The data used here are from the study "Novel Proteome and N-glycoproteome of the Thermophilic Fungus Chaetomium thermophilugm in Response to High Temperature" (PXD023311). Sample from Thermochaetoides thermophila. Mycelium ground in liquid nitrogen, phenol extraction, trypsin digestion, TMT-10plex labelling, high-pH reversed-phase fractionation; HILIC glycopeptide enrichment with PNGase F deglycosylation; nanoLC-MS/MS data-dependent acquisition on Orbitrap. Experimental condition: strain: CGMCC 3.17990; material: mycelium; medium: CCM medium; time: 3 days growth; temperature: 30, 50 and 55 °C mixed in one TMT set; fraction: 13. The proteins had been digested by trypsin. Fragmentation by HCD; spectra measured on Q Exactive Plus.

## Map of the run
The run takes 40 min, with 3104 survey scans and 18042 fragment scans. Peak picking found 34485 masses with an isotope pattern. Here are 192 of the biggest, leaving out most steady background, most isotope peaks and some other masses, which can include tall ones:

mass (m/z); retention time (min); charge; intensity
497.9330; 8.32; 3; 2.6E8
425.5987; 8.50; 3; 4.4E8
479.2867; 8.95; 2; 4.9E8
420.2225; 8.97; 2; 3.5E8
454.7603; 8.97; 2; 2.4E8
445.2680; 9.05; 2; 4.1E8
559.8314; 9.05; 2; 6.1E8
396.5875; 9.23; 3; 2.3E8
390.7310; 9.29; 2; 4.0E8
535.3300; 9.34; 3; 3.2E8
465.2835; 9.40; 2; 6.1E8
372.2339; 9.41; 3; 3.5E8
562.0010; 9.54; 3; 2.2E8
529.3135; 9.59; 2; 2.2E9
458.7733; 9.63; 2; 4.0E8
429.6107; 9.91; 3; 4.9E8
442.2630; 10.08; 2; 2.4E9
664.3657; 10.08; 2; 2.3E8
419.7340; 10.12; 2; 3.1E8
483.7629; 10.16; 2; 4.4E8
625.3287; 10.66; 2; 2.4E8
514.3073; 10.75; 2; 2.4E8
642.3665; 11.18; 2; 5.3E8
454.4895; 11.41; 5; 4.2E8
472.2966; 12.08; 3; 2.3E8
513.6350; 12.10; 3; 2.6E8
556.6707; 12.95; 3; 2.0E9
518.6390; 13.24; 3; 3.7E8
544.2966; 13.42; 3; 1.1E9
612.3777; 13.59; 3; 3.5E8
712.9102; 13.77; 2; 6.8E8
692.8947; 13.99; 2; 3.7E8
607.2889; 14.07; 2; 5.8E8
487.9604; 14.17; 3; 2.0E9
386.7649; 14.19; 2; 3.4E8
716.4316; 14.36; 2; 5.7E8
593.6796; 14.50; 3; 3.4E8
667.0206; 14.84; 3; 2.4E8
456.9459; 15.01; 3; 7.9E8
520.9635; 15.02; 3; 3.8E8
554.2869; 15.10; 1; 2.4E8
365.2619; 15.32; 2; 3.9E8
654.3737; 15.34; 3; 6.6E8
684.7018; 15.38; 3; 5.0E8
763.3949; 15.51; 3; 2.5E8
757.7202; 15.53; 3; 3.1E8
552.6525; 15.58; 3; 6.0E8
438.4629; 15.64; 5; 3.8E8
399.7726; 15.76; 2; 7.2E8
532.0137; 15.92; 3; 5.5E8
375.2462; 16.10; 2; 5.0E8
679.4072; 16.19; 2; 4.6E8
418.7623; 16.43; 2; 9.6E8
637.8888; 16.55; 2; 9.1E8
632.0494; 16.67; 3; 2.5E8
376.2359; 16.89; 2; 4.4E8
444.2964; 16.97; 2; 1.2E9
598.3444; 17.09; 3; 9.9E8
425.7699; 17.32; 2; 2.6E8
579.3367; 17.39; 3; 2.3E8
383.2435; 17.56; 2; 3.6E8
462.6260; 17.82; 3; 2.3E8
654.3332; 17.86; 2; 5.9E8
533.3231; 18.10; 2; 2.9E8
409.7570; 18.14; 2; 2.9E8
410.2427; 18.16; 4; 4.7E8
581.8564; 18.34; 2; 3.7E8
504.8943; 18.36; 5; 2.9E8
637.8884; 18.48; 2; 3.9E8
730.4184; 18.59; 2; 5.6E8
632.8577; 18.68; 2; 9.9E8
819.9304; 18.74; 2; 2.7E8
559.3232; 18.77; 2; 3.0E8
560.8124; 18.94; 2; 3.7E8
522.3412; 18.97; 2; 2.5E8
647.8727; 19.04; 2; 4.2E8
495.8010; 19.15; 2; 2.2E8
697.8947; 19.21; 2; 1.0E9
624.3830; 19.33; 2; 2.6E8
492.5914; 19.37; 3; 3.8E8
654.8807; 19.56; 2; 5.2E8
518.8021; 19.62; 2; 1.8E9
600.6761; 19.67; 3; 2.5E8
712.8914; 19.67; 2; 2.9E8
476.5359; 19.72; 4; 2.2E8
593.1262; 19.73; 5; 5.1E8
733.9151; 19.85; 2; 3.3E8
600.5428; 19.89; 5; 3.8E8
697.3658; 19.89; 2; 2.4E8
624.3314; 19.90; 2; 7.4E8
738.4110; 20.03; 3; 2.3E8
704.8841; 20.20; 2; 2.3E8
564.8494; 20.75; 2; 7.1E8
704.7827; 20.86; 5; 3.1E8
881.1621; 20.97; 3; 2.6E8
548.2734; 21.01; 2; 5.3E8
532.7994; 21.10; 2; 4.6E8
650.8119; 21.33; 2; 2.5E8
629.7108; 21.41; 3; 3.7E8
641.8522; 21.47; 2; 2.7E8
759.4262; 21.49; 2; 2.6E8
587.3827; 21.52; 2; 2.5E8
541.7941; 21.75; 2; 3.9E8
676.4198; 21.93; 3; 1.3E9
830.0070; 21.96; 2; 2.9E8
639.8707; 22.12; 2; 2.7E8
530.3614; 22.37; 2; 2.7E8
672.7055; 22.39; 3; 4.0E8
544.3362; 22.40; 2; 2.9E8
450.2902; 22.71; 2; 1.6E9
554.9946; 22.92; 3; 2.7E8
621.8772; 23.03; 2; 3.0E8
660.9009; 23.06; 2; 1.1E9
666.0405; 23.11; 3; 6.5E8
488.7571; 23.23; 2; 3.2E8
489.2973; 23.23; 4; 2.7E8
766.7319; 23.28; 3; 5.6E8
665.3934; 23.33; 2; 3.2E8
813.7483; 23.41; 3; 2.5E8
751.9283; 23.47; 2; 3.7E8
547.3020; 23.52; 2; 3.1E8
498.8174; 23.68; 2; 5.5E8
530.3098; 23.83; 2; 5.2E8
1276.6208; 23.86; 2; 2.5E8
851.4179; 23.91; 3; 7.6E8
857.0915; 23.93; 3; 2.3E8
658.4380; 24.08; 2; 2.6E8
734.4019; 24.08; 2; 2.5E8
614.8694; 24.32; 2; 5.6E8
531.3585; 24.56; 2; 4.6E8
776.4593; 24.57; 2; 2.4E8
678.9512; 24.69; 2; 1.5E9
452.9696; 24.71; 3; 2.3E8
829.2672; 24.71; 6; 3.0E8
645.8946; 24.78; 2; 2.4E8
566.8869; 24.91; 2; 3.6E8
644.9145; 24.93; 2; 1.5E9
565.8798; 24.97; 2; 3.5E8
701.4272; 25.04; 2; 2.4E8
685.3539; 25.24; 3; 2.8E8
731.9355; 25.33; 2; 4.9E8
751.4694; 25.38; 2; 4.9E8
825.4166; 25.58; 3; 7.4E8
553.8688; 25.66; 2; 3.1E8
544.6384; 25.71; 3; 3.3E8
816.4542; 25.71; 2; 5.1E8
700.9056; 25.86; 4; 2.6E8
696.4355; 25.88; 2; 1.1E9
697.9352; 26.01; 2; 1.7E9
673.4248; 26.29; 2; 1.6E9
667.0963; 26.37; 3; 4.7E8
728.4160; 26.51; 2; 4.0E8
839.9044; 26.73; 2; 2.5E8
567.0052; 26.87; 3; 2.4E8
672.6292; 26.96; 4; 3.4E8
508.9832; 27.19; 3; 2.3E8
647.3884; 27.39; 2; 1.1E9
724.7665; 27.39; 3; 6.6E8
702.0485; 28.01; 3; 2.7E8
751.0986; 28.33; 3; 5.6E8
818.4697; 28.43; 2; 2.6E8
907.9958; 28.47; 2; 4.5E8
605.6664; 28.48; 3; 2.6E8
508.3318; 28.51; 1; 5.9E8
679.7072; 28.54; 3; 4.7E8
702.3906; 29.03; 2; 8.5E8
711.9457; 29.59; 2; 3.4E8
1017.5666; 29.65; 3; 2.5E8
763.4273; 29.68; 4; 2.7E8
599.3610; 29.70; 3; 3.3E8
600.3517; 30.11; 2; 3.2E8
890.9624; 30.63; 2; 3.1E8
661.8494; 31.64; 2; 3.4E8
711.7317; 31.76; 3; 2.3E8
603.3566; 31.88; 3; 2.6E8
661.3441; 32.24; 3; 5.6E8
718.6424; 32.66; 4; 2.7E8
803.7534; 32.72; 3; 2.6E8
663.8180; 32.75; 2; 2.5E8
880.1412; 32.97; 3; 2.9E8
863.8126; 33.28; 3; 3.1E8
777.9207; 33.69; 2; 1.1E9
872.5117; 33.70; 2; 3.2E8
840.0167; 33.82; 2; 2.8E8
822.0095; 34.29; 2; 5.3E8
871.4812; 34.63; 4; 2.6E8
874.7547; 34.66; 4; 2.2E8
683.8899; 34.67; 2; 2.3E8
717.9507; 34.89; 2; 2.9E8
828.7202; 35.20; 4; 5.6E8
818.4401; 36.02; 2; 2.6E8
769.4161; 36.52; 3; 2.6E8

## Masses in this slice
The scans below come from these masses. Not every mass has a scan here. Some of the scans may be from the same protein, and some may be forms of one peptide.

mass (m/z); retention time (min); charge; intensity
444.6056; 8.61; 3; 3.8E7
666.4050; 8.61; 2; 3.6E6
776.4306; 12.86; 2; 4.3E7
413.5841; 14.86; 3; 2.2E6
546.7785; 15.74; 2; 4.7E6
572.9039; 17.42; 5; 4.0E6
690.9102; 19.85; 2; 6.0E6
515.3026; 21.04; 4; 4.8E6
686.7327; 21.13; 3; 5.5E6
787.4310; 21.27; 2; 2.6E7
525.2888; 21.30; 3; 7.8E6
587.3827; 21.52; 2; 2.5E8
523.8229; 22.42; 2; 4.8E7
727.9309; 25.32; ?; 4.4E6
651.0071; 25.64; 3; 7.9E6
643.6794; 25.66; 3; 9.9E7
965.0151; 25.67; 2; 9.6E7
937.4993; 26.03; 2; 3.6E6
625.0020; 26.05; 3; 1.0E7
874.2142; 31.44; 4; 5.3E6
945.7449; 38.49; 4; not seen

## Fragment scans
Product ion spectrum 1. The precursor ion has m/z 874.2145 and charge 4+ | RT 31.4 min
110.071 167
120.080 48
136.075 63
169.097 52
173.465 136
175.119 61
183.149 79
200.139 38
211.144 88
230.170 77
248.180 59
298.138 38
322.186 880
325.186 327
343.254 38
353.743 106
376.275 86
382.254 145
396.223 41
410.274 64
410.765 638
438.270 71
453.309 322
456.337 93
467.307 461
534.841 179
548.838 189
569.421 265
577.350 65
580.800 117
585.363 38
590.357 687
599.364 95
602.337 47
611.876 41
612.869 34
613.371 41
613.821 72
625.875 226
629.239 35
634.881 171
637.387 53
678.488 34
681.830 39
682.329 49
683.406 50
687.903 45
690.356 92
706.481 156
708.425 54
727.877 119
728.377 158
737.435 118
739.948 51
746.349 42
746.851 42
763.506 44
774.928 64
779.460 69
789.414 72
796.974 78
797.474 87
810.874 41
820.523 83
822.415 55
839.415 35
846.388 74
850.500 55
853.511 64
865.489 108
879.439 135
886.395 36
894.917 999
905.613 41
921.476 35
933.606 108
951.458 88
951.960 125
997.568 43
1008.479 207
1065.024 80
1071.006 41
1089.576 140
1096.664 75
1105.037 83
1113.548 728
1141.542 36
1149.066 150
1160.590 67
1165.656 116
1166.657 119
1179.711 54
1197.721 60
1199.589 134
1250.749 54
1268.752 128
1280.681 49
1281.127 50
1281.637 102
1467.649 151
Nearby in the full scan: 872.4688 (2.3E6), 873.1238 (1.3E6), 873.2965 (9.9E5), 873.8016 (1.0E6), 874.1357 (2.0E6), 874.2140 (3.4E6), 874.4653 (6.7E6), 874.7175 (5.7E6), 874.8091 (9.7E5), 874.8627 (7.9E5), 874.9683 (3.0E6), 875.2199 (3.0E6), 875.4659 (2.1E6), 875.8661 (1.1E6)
Fragment annotation: 110.071 (imm H), 120.080 (imm F), 136.075 (imm Y), 169.097 (int. AP), 175.119 (y1), 183.149 (int. PL-CO), 211.144 (int. PL), 230.170 (cleaved tag), 298.138 (int. PAE), 322.186 (y2), 325.186 (int. PLN), 343.254 (b1), 353.743 (b4^2), 382.254 (b5^2), 396.223 (int. APLN), 410.765 (b6^2), 438.270 (int. PLNI), 456.337 (b2), 467.307 (b7^2), 548.838 (b8^2), 569.421 (b3), 580.800 (y10^2), 590.357 (b9-H2O^2), 599.364 (b9^2), 625.875 (b10-H2O^2), 629.239 (int. PAEESD), 634.881 (b10^2), 678.488 (a4), 681.830 (y12^2), 682.329 (y12^2 M+1), 683.406 (b11^2), 690.356 (y6), 706.481 (b4), 739.948 (b12^2), 746.349 (y13^2), 746.851 (y13^2 M+1), 763.506 (b5), 796.974 (b13^2), 797.474 (b13^2 M+1), 810.874 (y14^2), 820.523 (b6), 846.388 (y15^2), 853.511 (b14^2), 894.917 (y16^2), 905.613 (a7), 933.606 (b7), 951.458 (y17^2), 951.960 (y17^2 M+1), 1008.479 (y18^2), 1065.024 (y19^2), 1096.664 (b8), 1105.037 (y20-NH3^2), 1113.548 (y20^2), 1149.066 (y21^2), 1160.590 (y10), 1179.711 (b9-H2O), 1197.721 (b9), 1199.589 (y22^2), 1250.749 (b10-H2O), 1268.752 (b10), 1281.127 (y23^2), 1281.637 (y23^2 M+1)
Possible identities: {"(+229.16)-LLLHGGLYTAPLNIPAEESDAWGRPVGDFR": 0.99}
Source protein: Methyltransferase-like protein (CTHT_0072320, G0SFW0, Chaetomium thermophilum)
Another precursor seems to contribute: (+229.16)-LSGDYNPLHIDPAFAAAGGFK(+229.16), 3+, precursor 873.80. Ions: 376.275 (y1), 602.337 (b4), 637.387 (y4), 708.425 (y5), 779.460 (y6), 850.500 (y7), 879.439 (b6), 997.568 (y8), 1089.576 (b8), 1165.656 (y10), 1280.681 (y11)

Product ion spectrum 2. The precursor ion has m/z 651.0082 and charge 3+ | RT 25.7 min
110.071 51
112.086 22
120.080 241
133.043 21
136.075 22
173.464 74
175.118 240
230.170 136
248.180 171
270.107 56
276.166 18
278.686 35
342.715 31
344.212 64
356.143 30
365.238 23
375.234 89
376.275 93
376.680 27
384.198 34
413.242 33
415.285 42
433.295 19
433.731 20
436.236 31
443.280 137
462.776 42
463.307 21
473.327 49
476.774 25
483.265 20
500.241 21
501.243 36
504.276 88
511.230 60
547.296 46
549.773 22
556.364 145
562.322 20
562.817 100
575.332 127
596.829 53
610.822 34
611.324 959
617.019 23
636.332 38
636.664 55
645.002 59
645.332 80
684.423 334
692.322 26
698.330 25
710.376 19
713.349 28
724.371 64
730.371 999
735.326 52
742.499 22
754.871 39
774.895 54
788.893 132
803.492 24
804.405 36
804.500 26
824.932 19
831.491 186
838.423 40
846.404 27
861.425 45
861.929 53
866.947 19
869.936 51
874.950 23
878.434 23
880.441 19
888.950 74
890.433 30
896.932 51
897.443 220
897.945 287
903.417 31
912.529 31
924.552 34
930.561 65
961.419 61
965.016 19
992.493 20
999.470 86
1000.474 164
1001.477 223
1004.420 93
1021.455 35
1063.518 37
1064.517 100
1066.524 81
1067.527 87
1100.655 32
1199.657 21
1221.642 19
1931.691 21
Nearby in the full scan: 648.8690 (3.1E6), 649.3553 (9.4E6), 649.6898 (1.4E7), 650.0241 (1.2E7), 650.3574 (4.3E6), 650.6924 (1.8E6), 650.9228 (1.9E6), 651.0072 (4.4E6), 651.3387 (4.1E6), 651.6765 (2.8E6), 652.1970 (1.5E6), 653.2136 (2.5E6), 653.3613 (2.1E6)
Fragment annotation: 112.086 (imm R-NH3), 120.080 (imm F), 175.118 (y1), 230.170 (cleaved tag), 276.166 (y2), 344.212 (b1), 356.143 (int. PEE), 375.234 (y3), 415.285 (a2), 443.280 (b2), 504.276 (y4), 511.230 (y9^2), 556.364 (b3), 645.002 (precursor-H2O^3), 645.332 (precursor-NH3^3), 684.423 (b4), 698.330 (y12^2), 713.349 (y6-NH3), 730.371 (y6), 754.871 (y13^2), 803.492 (a5), 804.405 (y14^2), 831.491 (b5), 930.561 (b6), 1004.420 (y9-NH3), 1021.455 (y9), 1221.642 (b9)
Possible identities: {"(+229.16)-NVIQFVPGDPEEVTR, carrying a sodium ion in place of a proton (+21.982 Da) at an undetermined site": 0.90}
Source protein: L-glutamate gamma-semialdehyde dehydrogenase (CTHT_0060010, G0SEX2, Chaetomium thermophilum)

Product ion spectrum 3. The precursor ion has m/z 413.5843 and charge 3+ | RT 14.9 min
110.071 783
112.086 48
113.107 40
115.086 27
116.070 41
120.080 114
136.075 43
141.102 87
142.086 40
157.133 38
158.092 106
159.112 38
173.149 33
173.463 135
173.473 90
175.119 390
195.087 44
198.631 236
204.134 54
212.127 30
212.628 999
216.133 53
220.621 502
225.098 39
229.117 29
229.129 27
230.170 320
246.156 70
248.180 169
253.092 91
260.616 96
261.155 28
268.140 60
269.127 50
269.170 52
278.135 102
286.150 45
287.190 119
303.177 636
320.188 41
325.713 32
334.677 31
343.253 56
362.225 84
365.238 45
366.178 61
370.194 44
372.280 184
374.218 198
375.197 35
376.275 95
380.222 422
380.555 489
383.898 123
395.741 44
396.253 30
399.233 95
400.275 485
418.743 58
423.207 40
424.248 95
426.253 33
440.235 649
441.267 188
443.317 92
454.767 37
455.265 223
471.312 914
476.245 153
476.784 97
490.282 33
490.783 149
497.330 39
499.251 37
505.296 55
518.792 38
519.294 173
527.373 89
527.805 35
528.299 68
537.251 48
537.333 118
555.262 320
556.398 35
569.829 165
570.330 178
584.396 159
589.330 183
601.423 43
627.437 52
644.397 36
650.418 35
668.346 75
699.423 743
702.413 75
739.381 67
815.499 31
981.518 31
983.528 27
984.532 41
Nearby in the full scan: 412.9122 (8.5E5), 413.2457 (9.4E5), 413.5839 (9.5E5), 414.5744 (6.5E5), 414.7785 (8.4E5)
Fragment annotation: 110.071 (imm H), 112.086 (imm R-NH3), 158.092 (y1-NH3), 175.119 (y1), 212.628 (b1^2), 230.170 (cleaved tag), 269.170 (b2^2), 286.150 (y2-H2O), 325.713 (b3^2), 375.197 (y3), 396.253 (a1), 424.248 (b1), 476.245 (y4), 537.333 (b2), 589.330 (y5), 650.418 (b3), 702.413 (y6), 815.499 (y7)
Possible identities: {"(+229.16)-H(+57.02)LLLTAER": 0.90}
Source protein: NADH-ubiquinone oxidoreductase-like protein (CTHT_0009140, G0S086, Chaetomium thermophilum)

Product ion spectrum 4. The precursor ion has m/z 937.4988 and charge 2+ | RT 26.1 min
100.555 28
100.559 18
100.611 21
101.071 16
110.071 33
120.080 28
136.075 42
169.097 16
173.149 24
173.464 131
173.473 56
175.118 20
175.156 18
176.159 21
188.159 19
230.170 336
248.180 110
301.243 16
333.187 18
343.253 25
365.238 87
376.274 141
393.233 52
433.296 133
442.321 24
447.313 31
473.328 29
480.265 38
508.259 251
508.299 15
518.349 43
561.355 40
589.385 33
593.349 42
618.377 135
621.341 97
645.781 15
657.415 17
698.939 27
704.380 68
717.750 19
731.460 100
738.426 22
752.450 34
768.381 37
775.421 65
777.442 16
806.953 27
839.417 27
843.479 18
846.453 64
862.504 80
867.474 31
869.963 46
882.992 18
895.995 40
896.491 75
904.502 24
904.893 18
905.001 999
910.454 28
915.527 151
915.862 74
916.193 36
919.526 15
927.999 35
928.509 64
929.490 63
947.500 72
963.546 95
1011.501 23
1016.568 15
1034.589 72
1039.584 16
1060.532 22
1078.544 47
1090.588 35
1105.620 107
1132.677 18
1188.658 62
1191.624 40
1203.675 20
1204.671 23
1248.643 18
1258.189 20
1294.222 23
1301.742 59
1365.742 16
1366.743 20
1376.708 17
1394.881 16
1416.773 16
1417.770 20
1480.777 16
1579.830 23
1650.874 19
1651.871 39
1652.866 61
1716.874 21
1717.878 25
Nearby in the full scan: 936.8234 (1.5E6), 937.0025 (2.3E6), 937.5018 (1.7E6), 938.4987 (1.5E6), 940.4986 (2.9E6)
Fragment annotation: 101.071 (imm Q), 136.075 (imm Y), 230.170 (cleaved tag), 365.238 (a1), 376.274 (y1), 393.233 (b1), 433.296 (y2), 480.265 (a2), 508.259 (b2), 561.355 (y3), 593.349 (a3), 618.377 (y4), 621.341 (b3), 704.380 (b4-CH4SO), 731.460 (y5), 768.381 (b4), 775.421 (b5-CH4SO), 839.417 (b5), 846.453 (b6-CH4SO), 862.504 (y6), 905.001 (precursor-CH4SO^2), 910.454 (b6), 927.999 (precursor-H2O^2), 928.509 (precursor-H2O^2 M+1), 947.500 (b7-CH4SO), 963.546 (y7), 1011.501 (b7), 1016.568 (y8-H2O), 1034.589 (y8), 1078.544 (b8-CH4SO), 1105.620 (y9), 1188.658 (y10-CH4SO), 1191.624 (b9-CH4SO), 1248.643 (b10-CH4SO), 1301.742 (y11-CH4SO), 1365.742 (y11), 1366.743 (y11 M+1), 1376.708 (b11-CH4SO), 1416.773 (y12-CH4SO), 1417.770 (y12-CH4SO M+1), 1480.777 (y12)
Possible identities: {"(+229.16)-YDLM(+15.99)AATMLGQGK(+229.16) selected as M+1": 0.99}
Source protein: L-glutamate gamma-semialdehyde dehydrogenase (CTHT_0060010, G0SEX2, Chaetomium thermophilum)

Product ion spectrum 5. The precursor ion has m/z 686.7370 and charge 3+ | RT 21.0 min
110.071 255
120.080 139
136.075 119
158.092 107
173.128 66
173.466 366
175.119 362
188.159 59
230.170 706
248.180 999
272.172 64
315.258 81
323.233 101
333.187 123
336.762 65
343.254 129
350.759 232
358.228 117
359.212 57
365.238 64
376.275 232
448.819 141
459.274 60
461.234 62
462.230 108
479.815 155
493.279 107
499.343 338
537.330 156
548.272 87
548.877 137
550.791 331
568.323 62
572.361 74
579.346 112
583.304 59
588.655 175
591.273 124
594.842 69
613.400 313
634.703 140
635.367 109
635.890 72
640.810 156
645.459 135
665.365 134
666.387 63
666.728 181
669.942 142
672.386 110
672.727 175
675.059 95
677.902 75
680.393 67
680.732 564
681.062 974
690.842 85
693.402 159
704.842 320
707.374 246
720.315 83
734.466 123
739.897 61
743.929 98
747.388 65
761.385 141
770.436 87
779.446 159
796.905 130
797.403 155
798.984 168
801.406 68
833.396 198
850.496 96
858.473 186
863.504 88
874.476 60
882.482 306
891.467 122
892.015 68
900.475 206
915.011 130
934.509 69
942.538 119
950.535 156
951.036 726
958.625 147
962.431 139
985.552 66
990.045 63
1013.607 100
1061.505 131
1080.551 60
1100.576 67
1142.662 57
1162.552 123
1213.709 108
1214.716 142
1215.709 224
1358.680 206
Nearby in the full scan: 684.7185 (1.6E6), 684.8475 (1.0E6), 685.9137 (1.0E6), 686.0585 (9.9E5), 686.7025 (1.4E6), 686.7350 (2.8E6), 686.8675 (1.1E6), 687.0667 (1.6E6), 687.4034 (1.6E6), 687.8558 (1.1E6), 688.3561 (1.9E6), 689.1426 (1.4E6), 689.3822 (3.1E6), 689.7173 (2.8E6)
Fragment annotation: 158.092 (y1-NH3), 175.119 (y1), 230.170 (cleaved tag), 323.233 (y3^2), 359.212 (b1), 479.815 (y6^2), 493.279 (b6^2), 537.330 (y7^2), 550.791 (b7^2), 572.361 (int. VDK(+229.16)), 594.842 (y8^2), 645.459 (y3), 680.732 (precursor-H2O^3), 681.062 (precursor-NH3^3), 707.374 (b10^2), 850.496 (y12^2), 942.538 (b12^2), 958.625 (y6), 985.552 (b6), 1100.576 (b7)
Possible identities: {"(+229.16)-ELLERDDVVDK(+229.16)LR": 0.99}
Source protein: Eukaryotic translation initiation factor 3 subunit E (INT6, G0S383, Chaetomium thermophilum)

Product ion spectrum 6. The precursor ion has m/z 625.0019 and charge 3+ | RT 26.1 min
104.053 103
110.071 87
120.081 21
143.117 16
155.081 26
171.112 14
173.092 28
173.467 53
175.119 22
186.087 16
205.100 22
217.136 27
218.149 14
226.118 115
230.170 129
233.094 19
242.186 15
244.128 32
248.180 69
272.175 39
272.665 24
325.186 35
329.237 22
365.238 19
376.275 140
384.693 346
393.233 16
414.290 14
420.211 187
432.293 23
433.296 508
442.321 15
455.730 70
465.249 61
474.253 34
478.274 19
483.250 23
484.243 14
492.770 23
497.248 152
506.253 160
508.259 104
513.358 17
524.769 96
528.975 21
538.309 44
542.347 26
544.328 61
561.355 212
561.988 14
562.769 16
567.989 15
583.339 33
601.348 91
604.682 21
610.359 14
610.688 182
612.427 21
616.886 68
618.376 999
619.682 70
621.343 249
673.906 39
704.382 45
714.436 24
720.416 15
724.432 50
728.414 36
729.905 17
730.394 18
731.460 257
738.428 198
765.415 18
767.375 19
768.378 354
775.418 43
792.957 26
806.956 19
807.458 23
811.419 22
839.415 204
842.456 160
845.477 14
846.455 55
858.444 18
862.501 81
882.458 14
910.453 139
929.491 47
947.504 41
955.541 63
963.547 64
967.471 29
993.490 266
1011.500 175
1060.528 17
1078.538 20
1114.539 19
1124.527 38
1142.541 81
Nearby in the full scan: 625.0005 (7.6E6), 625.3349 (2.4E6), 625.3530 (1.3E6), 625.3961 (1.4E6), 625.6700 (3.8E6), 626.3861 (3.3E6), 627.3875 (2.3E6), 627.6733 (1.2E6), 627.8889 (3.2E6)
Fragment annotation: 104.053 (imm M), 143.117 (int. LG-CO), 155.081 (int. AT-H2O), 171.112 (int. LG), 173.092 (int. AT), 186.087 (int. GQ), 205.100 (int. TM-CO), 226.118 (int. AAT-H2O), 230.170 (cleaved tag), 233.094 (int. TM), 244.128 (int. AAT), 272.665 (y3-NH3^2), 365.238 (a1), 376.275 (y1), 393.233 (b1), 433.296 (y2), 508.259 (b2), 544.328 (y3-NH3), 561.355 (y3), 601.348 (y4-NH3), 618.376 (y4), 621.343 (b3), 704.382 (b4-CH4SO), 714.436 (y5-NH3), 731.460 (y5), 768.378 (b4), 775.418 (b5-CH4SO), 811.419 (a5), 839.415 (b5), 845.477 (y6-NH3), 846.455 (b6-CH4SO), 862.501 (y6), 882.458 (a6), 910.453 (b6), 947.504 (b7-CH4SO), 963.547 (y7), 993.490 (b7-H2O), 1011.500 (b7), 1078.538 (b8-CH4SO), 1114.539 (a8), 1124.527 (b8-H2O), 1142.541 (b8)
Possible identities: {"(+229.16)-YDLM(+15.99)AATMLGQGK(+229.16)": 0.99}
Source protein: L-glutamate gamma-semialdehyde dehydrogenase (CTHT_0060010, G0SEX2, Chaetomium thermophilum)

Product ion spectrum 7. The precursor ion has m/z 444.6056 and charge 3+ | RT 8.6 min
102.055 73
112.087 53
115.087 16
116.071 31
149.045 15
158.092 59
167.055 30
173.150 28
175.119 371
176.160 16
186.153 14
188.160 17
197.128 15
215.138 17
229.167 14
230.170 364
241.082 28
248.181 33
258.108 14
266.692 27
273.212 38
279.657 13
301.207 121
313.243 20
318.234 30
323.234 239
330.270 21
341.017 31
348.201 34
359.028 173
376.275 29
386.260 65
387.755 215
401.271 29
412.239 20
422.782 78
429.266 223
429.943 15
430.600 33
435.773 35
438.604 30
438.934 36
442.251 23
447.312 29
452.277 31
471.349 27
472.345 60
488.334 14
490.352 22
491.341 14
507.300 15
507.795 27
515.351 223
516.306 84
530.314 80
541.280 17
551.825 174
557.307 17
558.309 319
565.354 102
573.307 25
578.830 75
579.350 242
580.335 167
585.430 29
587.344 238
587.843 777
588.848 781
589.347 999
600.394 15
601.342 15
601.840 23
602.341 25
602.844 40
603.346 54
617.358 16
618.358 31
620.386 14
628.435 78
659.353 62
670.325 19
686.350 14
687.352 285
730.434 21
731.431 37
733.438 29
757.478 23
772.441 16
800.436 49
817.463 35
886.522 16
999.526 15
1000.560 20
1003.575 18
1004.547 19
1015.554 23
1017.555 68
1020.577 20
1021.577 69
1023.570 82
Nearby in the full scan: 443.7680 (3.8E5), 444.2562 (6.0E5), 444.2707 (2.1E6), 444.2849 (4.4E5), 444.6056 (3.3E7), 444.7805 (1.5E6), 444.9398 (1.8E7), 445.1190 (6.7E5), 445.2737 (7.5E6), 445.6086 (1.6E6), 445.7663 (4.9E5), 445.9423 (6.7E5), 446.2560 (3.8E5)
Fragment annotation: 102.055 (imm E), 112.087 (imm R-NH3), 158.092 (y1-NH3), 175.119 (y1), 230.170 (cleaved tag), 266.692 (y2^2), 273.212 (a1), 301.207 (b1), 323.234 (y3^2), 387.755 (y4^2), 401.271 (a2), 412.239 (b2-NH3), 429.266 (b2), 438.604 (precursor-H2O^3), 438.934 (precursor-NH3^3), 452.277 (y5^2), 507.300 (y6-H2O^2), 507.795 (y6-NH3^2), 515.351 (y2-NH3), 516.306 (y6^2), 530.314 (a3), 541.280 (b3-NH3), 558.309 (b3), 579.350 (b6^2), 600.394 (int. EIK(+229.16)), 628.435 (y3-NH3), 659.353 (a4), 670.325 (b4-NH3), 687.352 (b4), 757.478 (y4-NH3), 772.441 (a5), 800.436 (b5), 886.522 (y5-NH3)
Possible identities: {"(+229.16)-AQEEIK(+229.16)R": 0.99}
Source protein: 26S proteasome regulatory subunit 6B homolog (CTHT_0016320, G0S283, Chaetomium thermophilum)

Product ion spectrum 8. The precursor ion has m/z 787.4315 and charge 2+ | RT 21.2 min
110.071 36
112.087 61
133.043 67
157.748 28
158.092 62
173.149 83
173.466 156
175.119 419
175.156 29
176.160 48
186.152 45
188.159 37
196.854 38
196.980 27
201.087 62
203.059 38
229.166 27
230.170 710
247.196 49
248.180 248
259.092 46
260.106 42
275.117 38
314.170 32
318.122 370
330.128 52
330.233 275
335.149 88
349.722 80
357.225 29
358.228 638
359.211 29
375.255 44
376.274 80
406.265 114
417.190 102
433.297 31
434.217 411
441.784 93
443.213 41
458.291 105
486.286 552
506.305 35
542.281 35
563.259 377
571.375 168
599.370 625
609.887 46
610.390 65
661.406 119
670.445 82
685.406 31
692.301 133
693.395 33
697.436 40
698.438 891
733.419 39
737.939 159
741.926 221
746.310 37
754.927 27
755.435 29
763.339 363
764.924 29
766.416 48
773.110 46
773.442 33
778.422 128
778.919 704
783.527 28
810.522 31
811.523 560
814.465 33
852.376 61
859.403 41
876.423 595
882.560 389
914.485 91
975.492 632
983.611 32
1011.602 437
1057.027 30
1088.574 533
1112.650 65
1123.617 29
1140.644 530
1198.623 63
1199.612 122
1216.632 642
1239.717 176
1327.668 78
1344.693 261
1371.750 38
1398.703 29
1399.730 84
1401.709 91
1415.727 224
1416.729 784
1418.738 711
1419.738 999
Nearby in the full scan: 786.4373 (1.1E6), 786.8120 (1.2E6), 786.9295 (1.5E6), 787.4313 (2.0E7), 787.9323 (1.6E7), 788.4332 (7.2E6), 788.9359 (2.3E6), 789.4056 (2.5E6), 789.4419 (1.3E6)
Fragment annotation: 112.087 (imm R-NH3), 133.043 (imm C(cam)), 158.092 (y1-NH3), 175.119 (y1), 201.087 (int. AE), 230.170 (cleaved tag), 259.092 (int. EE), 260.106 (int. VC(+57.02)), 314.170 (int. LAE), 318.122 (y2-NH3), 330.128 (int. AEE), 330.233 (a1), 335.149 (y2), 358.228 (b1), 417.190 (y3-NH3), 434.217 (y3), 443.213 (int. LAEE), 458.291 (a2), 486.286 (b2), 563.259 (y4), 571.375 (a3), 599.370 (b3), 670.445 (a4), 692.301 (y5), 698.438 (b4), 746.310 (y6-NH3), 763.339 (y6), 778.422 (precursor-H2O^2), 778.919 (precursor-NH3^2), 783.527 (a5), 811.523 (b5), 859.403 (y7-NH3), 876.423 (y7), 882.560 (b6), 975.492 (y8), 983.611 (a7), 1011.602 (b7), 1088.574 (y9), 1112.650 (a8), 1123.617 (b8-NH3), 1140.644 (b8), 1198.623 (y10-H2O), 1199.612 (y10-NH3), 1216.632 (y10), 1239.717 (b9), 1371.750 (a10), 1399.730 (b10)
Possible identities: {"(+229.16)-QQLVLAEEVC(+57.02)R": 0.99}
Source protein: Eukaryotic translation initiation factor 3 subunit E (INT6, G0S383, Chaetomium thermophilum)

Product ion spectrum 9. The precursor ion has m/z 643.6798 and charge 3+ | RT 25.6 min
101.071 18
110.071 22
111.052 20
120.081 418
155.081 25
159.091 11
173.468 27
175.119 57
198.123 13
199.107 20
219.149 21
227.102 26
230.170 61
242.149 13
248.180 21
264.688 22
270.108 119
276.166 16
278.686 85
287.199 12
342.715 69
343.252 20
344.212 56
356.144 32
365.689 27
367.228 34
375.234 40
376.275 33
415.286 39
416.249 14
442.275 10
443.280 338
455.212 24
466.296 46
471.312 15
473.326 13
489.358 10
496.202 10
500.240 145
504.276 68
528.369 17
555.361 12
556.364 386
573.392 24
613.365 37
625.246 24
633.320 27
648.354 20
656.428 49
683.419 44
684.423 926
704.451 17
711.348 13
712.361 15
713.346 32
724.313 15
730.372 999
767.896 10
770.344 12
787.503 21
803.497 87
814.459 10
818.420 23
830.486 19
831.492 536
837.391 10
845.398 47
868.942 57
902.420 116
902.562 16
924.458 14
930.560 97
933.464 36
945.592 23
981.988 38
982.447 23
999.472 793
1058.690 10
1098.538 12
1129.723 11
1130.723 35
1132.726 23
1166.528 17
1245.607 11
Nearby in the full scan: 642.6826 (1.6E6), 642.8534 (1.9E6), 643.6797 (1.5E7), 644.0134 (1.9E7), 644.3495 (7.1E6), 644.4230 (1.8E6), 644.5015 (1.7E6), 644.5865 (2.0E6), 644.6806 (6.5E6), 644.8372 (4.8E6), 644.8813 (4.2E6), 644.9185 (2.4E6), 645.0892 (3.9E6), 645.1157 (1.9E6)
Compared with scan 2, the neutral mass is about 21.99 Da lighter. The peaks in common include scan 2's b4, b5, b6, y1, y2, y3, y4 and y6. Moved by the same mass, divided by the ion's charge: that scan's y9 to 999.472, y9^2 to 500.240.
Fragment annotation: 101.071 (imm Q), 120.081 (imm F), 155.081 (int. PG), 175.119 (y1), 199.107 (int. PE-CO), 227.102 (int. PE), 230.170 (cleaved tag), 242.149 (int. IQ), 270.108 (int. PGD), 276.166 (y2), 344.212 (b1), 356.144 (int. PEE), 365.689 (y6^2), 375.234 (y3), 415.286 (a2), 443.280 (b2), 455.212 (int. PEEV), 496.202 (int. PGDPE), 500.240 (y9^2), 504.276 (y4), 528.369 (a3), 556.364 (b3), 625.246 (int. PGDPEE), 633.320 (y5), 656.428 (a4), 684.423 (b4), 712.361 (y6-H2O), 713.346 (y6-NH3), 730.372 (y6), 803.497 (a5), 814.459 (b5-NH3), 831.492 (b5), 845.398 (y7), 902.420 (y8), 902.562 (a6), 930.560 (b6), 982.447 (y9-NH3), 999.472 (y9), 1098.538 (y10), 1245.607 (y11)
Possible identities: {"(+229.16)-NVIQFVPGDPEEVTR": 0.99}
Source protein: L-glutamate gamma-semialdehyde dehydrogenase (CTHT_0060010, G0SEX2, Chaetomium thermophilum)

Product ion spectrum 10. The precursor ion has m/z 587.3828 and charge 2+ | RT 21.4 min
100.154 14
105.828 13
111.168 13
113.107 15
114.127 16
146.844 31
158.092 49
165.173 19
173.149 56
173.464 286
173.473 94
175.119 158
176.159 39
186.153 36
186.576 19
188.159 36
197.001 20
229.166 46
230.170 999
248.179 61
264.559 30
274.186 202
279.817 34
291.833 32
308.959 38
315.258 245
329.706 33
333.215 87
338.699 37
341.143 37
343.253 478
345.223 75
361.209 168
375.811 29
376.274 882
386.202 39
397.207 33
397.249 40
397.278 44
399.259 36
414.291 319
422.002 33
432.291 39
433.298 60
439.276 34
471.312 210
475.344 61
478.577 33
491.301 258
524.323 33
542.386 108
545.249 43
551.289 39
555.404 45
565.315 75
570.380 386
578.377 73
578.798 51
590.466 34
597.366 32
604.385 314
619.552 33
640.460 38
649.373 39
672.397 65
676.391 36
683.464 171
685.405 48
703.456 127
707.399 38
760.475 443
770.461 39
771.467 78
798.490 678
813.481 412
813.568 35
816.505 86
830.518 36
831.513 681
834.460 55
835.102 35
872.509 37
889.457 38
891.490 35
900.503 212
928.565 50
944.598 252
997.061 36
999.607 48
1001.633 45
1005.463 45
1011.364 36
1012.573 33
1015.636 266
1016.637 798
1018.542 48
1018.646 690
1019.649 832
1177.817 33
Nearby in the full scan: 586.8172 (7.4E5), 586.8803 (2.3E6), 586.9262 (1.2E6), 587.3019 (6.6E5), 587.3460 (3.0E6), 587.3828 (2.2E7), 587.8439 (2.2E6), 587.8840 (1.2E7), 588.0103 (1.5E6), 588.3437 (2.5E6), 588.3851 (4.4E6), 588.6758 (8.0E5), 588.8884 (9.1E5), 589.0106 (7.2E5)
Fragment annotation: 230.170 (cleaved tag), 315.258 (a1), 343.253 (b1), 376.274 (y1), 414.291 (b2), 471.312 (b3), 491.301 (y2), 542.386 (a4), 570.380 (b4), 578.377 (precursor-H2O^2), 604.385 (y3), 683.464 (b5), 703.456 (y4), 760.475 (y5), 798.490 (b6), 831.513 (y6)
Possible identities: {"(+229.16)-LAGVIDK(+229.16)": 0.99}
Source protein: L-glutamate gamma-semialdehyde dehydrogenase (CTHT_0060010, G0SEX2, Chaetomium thermophilum)
Another precursor seems to contribute: (+229.16)-MPITVEVR, 2+, precursor 587.35. Ions: 175.119 (y1), 274.186 (y2), 672.397 (b4), 771.467 (b5), 813.481 (y7), 900.503 (b6)

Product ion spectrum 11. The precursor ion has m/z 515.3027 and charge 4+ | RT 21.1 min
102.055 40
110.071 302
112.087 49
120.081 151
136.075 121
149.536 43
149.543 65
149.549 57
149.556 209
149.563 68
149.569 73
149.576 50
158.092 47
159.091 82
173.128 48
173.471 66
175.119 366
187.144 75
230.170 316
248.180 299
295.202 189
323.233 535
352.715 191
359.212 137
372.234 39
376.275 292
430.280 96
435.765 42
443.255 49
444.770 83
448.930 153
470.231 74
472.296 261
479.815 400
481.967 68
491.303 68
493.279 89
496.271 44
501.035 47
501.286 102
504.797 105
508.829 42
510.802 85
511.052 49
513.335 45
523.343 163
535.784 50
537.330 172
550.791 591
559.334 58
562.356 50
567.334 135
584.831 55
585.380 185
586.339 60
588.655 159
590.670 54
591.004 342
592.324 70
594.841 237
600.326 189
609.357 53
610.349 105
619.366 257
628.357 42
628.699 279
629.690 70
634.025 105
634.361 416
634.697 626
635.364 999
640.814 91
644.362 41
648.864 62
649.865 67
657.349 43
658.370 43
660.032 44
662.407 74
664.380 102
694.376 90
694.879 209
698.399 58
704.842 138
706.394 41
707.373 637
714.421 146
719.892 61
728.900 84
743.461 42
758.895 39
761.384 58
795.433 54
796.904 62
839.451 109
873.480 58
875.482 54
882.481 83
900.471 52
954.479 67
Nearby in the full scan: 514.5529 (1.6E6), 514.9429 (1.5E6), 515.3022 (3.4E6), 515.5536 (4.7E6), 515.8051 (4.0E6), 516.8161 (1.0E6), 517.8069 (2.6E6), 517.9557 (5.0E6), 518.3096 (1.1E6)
Same neutral mass as scan 5, in a different charge state and at about the same time. Shared peaks include scan 5's b6^2, b7^2, b10^2, y1, y3^2, y6^2, y7^2 and y8^2.
Fragment annotation: 102.055 (imm E), 112.087 (imm R-NH3), 158.092 (y1-NH3), 175.119 (y1), 230.170 (cleaved tag), 323.233 (y3^2), 359.212 (b1), 372.234 (y4-NH3^2), 430.280 (y5^2), 435.765 (b5^2), 448.930 (y9^3), 472.296 (b2), 479.815 (y6^2), 493.279 (b6^2), 510.802 (precursor-H2O^4), 511.052 (precursor-NH3^4), 537.330 (y7^2), 550.791 (b7^2), 567.334 (y12^3), 585.380 (b3), 591.004 (b11^3), 594.841 (y8^2), 600.326 (b8^2), 628.699 (b12^3), 649.865 (b9^2), 664.380 (y9-NH3^2), 707.373 (b10^2), 714.421 (b4), 728.900 (y10-NH3^2), 743.461 (y4-NH3)
Possible identities: {"(+229.16)-ELLERDDVVDK(+229.16)LR": 0.99}
Source protein: Eukaryotic translation initiation factor 3 subunit E (INT6, G0S383, Chaetomium thermophilum)

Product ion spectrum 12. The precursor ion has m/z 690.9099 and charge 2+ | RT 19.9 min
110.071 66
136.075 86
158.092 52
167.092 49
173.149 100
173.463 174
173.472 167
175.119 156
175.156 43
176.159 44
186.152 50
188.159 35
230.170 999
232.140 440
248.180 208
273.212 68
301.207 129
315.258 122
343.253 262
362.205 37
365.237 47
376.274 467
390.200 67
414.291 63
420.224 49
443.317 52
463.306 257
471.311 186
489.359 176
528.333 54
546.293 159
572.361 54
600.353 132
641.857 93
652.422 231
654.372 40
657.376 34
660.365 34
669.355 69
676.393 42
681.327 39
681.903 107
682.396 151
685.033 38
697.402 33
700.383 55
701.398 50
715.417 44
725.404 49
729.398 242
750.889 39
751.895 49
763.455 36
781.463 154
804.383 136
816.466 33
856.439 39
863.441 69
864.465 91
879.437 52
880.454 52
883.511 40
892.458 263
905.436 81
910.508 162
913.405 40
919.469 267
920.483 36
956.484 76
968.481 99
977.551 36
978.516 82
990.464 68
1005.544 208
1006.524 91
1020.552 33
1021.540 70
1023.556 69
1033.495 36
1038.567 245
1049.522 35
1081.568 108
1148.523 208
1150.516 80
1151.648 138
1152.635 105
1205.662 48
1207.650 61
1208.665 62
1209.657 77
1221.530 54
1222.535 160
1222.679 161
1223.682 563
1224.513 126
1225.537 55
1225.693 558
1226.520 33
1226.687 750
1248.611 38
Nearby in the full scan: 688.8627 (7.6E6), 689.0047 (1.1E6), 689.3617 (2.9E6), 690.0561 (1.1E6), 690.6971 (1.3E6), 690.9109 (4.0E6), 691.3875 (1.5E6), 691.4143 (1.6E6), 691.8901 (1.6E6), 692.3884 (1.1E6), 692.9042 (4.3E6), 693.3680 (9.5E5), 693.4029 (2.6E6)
Fragment annotation: 136.075 (imm Y), 230.170 (cleaved tag), 315.258 (a1), 343.253 (b1), 376.274 (y1), 443.317 (a2), 471.311 (b2), 489.359 (y2), 572.361 (a3), 600.353 (b3), 652.422 (y3), 681.903 (precursor-H2O^2), 682.396 (precursor-NH3^2), 701.398 (a4), 729.398 (b4), 763.455 (y4-H2O), 781.463 (y4), 864.465 (a5), 892.458 (b5), 910.508 (y5), 977.551 (a6), 1005.544 (b6), 1020.552 (y6-H2O), 1021.540 (y6-NH3), 1038.567 (y6)
Possible identities: {"(+229.16)-LQEEYIK(+229.16)": 0.99}
Source protein: 26S proteasome regulatory subunit 6B homolog (CTHT_0016320, G0S283, Chaetomium thermophilum)
Another precursor seems to contribute: (+229.16)-C(+57.02)WDLTQDGR, 2+, precursor 690.33. Ions: 175.119 (y1), 232.140 (y2), 804.383 (b4), 905.436 (b5), 990.464 (y8), 1033.495 (b6), 1148.523 (b7)

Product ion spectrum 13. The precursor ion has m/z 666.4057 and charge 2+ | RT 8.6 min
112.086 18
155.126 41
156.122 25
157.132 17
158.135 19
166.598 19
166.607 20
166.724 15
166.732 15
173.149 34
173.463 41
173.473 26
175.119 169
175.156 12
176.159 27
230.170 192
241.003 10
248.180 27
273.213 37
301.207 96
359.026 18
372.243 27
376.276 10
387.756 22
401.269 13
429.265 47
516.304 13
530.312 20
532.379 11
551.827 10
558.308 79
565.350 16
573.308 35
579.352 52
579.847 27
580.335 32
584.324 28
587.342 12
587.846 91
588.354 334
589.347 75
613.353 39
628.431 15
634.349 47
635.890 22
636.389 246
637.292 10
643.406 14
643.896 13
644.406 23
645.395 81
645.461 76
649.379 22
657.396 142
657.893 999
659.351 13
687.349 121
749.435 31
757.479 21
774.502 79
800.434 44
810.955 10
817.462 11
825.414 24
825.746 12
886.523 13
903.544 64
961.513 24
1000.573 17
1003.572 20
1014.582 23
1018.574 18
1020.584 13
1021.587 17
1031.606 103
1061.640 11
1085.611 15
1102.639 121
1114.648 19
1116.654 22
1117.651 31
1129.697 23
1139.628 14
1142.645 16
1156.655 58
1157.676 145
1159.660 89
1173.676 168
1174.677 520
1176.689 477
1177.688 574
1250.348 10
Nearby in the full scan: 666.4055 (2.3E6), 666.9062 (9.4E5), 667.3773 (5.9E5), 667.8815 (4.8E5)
The same neutral mass as scan 7, at another charge and at about the same time. Shared peaks include scan 7's b2, b3, b4, b5, b6^2, y1, y4^2 and y6^2.
Fragment annotation: 112.086 (imm R-NH3), 175.119 (y1), 230.170 (cleaved tag), 273.213 (a1), 301.207 (b1), 387.756 (y4^2), 401.269 (a2), 429.265 (b2), 516.304 (y6^2), 530.312 (a3), 532.379 (y2), 558.308 (b3), 579.352 (b6^2), 628.431 (y3-NH3), 645.461 (y3), 657.396 (precursor-H2O^2), 657.893 (precursor-NH3^2), 659.351 (a4), 687.349 (b4), 757.479 (y4-NH3), 774.502 (y4), 800.434 (b5), 886.523 (y5-NH3), 903.544 (y5), 1014.582 (y6-NH3), 1031.606 (y6)
Possible identities: {"(+229.16)-AQEEIK(+229.16)R": 0.99}
Source protein: 26S proteasome regulatory subunit 6B homolog (CTHT_0016320, G0S283, Chaetomium thermophilum)

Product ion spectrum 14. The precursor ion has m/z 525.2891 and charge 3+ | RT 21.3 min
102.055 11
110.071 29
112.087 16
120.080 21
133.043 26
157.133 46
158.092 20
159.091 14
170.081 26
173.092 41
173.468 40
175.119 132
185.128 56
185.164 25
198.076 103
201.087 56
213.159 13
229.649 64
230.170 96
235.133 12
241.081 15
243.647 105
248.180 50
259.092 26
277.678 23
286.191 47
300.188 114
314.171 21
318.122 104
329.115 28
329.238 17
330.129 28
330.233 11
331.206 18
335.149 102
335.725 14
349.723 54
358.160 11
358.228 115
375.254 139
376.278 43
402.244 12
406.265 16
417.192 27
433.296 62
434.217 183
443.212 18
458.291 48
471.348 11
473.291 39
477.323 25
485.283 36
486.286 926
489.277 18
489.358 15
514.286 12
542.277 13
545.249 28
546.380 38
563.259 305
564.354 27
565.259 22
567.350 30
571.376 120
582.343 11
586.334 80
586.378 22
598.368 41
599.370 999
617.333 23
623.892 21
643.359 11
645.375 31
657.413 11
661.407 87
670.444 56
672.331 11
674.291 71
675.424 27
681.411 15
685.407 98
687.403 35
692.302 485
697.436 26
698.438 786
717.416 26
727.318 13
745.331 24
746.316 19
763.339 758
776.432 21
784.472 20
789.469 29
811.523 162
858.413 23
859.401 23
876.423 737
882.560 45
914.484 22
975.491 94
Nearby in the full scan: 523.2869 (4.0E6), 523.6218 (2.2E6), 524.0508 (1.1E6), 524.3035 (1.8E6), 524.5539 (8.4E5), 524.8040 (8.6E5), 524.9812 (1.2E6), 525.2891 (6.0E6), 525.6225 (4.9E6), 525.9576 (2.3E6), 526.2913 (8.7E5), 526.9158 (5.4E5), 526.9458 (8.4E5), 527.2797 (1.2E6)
Same neutral mass as scan 8, at another charge and at about the same time. Recurring here: that scan's y1, y2, y3, y4, y5, y6, y7 and y8.
Fragment annotation: 102.055 (imm E), 112.087 (imm R-NH3), 133.043 (imm C(cam)), 157.133 (int. LA-CO), 158.092 (y1-NH3), 173.092 (int. AE-CO), 175.119 (y1), 185.128 (int. LA), 185.164 (int. LV-CO), 201.087 (int. AE), 213.159 (int. LV), 230.170 (cleaved tag), 241.081 (int. EE-H2O), 259.092 (int. EE), 314.171 (int. LAE), 318.122 (y2-NH3), 330.129 (int. AEE), 330.233 (a1), 335.149 (y2), 358.160 (int. EEV), 358.228 (b1), 417.192 (y3-NH3), 434.217 (y3), 443.212 (int. LAEE), 458.291 (a2), 486.286 (b2), 545.249 (y4-H2O), 563.259 (y4), 571.376 (a3), 582.343 (b3-NH3), 599.370 (b3), 670.444 (a4), 674.291 (y5-H2O), 681.411 (b4-NH3), 692.302 (y5), 698.438 (b4), 745.331 (y6-H2O), 746.316 (y6-NH3), 763.339 (y6), 811.523 (b5), 858.413 (y7-H2O), 859.401 (y7-NH3), 876.423 (y7), 882.560 (b6), 975.491 (y8)
Possible identities: {"(+229.16)-QQLVLAEEVC(+57.02)R": 0.99}
Source protein: Eukaryotic translation initiation factor 3 subunit E (INT6, G0S383, Chaetomium thermophilum)

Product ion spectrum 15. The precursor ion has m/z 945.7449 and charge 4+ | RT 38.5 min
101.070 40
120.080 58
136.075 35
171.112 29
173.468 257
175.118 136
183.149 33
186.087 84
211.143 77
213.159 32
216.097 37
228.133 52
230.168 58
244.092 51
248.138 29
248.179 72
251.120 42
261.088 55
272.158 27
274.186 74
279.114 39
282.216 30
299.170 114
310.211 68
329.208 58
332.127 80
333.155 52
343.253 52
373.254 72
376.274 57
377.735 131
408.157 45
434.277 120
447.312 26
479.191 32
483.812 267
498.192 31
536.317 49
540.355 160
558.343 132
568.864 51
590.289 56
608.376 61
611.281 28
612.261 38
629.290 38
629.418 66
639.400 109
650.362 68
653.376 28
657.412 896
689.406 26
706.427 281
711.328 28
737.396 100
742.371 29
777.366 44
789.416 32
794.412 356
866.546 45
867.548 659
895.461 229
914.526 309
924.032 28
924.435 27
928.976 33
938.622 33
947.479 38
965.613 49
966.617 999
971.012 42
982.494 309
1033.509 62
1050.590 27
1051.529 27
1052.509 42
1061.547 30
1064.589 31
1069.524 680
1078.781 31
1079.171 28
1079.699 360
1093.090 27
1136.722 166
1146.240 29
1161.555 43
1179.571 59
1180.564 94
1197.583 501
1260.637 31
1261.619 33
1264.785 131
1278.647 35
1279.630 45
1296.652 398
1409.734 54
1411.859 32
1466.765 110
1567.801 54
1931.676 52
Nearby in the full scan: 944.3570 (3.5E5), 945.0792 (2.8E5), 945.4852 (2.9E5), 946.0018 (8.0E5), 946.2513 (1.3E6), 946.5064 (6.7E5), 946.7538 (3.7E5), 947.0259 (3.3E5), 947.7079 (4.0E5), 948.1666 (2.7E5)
Fragment annotation: 101.070 (imm Q), 120.080 (imm F), 136.075 (imm Y), 171.112 (int. IG), 175.118 (y1), 183.149 (int. PL-CO), 186.087 (int. GQ), 211.143 (int. PL), 213.159 (int. LV), 216.097 (int. QS), 228.133 (int. VQ), 230.168 (cleaved tag), 244.092 (int. DQ), 251.120 (int. FM-CO), 261.088 (int. ME), 272.158 (int. TGI), 274.186 (y2), 279.114 (int. FM), 299.170 (int. IGQ), 310.211 (int. VPL), 332.127 (int. MEA), 333.155 (int. GQF), 343.253 (b1), 373.254 (y3), 408.157 (int. FME), 479.191 (int. FMEA), 536.317 (y4), 558.343 (b3), 590.289 (y11-H2O^2), 608.376 (int. PLVIGQ), 629.418 (a4), 639.400 (b4-H2O), 650.362 (y5), 657.412 (b4), 737.396 (y6), 794.412 (y7), 867.548 (b6), 895.461 (y8), 938.622 (a7), 966.617 (b7), 982.494 (y9), 1069.524 (y10), 1079.699 (b8), 1136.722 (b9), 1179.571 (y11-H2O), 1180.564 (y11-NH3), 1197.583 (y11), 1264.785 (b10), 1278.647 (y12-H2O), 1279.630 (y12-NH3), 1296.652 (y12), 1409.734 (y13), 1411.859 (b11), 1466.765 (y14), 1567.801 (y15)
Possible identities: {"(+229.16)-IQSVPLVIGQFMEAIDQNTGIVQSSTGSNYVVR": 0.99}
Source protein: 26S proteasome regulatory subunit 6B homolog (CTHT_0016320, G0S283, Chaetomium thermophilum)

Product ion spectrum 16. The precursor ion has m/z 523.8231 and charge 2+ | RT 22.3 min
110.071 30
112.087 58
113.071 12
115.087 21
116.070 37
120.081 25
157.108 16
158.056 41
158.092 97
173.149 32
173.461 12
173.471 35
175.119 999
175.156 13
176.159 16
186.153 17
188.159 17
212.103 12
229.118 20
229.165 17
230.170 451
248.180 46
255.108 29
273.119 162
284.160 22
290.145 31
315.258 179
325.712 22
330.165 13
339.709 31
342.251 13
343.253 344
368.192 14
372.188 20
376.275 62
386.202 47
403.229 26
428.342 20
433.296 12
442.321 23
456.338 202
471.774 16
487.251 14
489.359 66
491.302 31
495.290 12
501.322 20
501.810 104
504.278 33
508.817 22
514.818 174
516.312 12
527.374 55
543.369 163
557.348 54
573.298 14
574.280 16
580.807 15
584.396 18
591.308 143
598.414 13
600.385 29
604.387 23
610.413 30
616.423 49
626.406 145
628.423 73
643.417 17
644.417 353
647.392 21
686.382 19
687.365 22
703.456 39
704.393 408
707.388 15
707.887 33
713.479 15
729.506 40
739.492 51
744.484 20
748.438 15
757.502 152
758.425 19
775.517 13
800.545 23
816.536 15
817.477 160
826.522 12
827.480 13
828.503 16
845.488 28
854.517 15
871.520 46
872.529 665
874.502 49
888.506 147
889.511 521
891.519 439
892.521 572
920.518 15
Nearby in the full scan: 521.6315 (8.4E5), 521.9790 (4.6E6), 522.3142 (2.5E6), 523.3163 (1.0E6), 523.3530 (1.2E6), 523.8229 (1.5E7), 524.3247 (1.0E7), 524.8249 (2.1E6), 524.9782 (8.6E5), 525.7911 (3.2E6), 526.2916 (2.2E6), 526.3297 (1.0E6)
Fragment annotation: 112.087 (imm R-NH3), 157.108 (y1-H2O), 158.092 (y1-NH3), 175.119 (y1), 229.118 (int. LD), 230.170 (cleaved tag), 273.119 (y2-NH3), 290.145 (y2), 315.258 (a1), 330.165 (int. TLD), 343.253 (b1), 386.202 (y3-NH3), 403.229 (y3), 428.342 (a2), 456.338 (b2), 487.251 (y4-NH3), 504.278 (y4), 514.818 (precursor-H2O^2), 543.369 (b3), 573.298 (y5-H2O), 574.280 (y5-NH3), 591.308 (y5), 616.423 (a4), 626.406 (b4-H2O), 644.417 (b4), 686.382 (y6-H2O), 687.365 (y6-NH3), 704.393 (y6), 729.506 (a5), 739.492 (b5-H2O), 757.502 (b5), 854.517 (b6-H2O), 872.529 (b6)
Possible identities: {"(+229.16)-ILSTLDR": 0.99}
Source protein: 26S proteasome regulatory subunit 6B homolog (CTHT_0016320, G0S283, Chaetomium thermophilum)

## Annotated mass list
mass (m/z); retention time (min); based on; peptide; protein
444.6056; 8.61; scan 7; (+229.16)-AQEEIK(+229.16)R; 26S proteasome regulatory subunit 6B homolog (G0S283)
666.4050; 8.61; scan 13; (+229.16)-AQEEIK(+229.16)R; 26S proteasome regulatory subunit 6B homolog (G0S283)
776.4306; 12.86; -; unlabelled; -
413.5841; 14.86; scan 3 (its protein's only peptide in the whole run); (+229.16)-H(+57.02)LLLTAER; NADH-ubiquinone oxidoreductase-like protein (G0S086) (rests on one peptide)
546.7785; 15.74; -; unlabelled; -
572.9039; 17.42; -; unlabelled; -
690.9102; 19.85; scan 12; (+229.16)-LQEEYIK(+229.16); 26S proteasome regulatory subunit 6B homolog (G0S283)
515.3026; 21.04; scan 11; (+229.16)-ELLERDDVVDK(+229.16)LR; INT6
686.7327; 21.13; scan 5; (+229.16)-ELLERDDVVDK(+229.16)LR; INT6
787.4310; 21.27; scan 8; (+229.16)-QQLVLAEEVC(+57.02)R; INT6
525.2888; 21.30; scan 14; (+229.16)-QQLVLAEEVC(+57.02)R; INT6
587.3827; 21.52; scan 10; (+229.16)-LAGVIDK(+229.16); L-glutamate gamma-semialdehyde dehydrogenase (G0SEX2)
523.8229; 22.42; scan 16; (+229.16)-ILSTLDR; 26S proteasome regulatory subunit 6B homolog (G0S283)
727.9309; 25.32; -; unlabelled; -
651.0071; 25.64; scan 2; (+229.16)-NVIQFVPGDPEEVTR, carrying a sodium ion in place of a proton (+21.982 Da) at an undetermined site; L-glutamate gamma-semialdehyde dehydrogenase (G0SEX2)
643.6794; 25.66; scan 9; (+229.16)-NVIQFVPGDPEEVTR; L-glutamate gamma-semialdehyde dehydrogenase (G0SEX2)
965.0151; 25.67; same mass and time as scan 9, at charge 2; (+229.16)-NVIQFVPGDPEEVTR; L-glutamate gamma-semialdehyde dehydrogenase (G0SEX2)
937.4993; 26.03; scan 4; (+229.16)-YDLM(+15.99)AATMLGQGK(+229.16) selected as M+1; L-glutamate gamma-semialdehyde dehydrogenase (G0SEX2)
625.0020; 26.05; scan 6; (+229.16)-YDLM(+15.99)AATMLGQGK(+229.16); L-glutamate gamma-semialdehyde dehydrogenase (G0SEX2)
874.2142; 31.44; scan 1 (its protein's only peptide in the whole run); (+229.16)-LLLHGGLYTAPLNIPAEESDAWGRPVGDFR; Methyltransferase-like protein (G0SFW0) (rests on one peptide)
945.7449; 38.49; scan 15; (+229.16)-IQSVPLVIGQFMEAIDQNTGIVQSSTGSNYVVR; 26S proteasome regulatory subunit 6B homolog (G0S283)

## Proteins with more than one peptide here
- Scans 2, 4, 6, 9 and 10: 3 peptides of L-glutamate gamma-semialdehyde dehydrogenase (CTHT_0060010, G0SEX2, Chaetomium thermophilum). These scans cover residues 124-136, 241-255 and 385-391 of its 1051 residues.
- Scans 5, 8, 11 and 14: 2 peptides of Eukaryotic translation initiation factor 3 subunit E (INT6, G0S383, Chaetomium thermophilum). These scans cover residues 115-127 and 332-342 of its 446 residues.
- Scans 7, 12, 13, 15 and 16: 4 peptides of 26S proteasome regulatory subunit 6B homolog (CTHT_0016320, G0S283, Chaetomium thermophilum). These scans cover residues 55-61 and 74-120 of its 420 residues.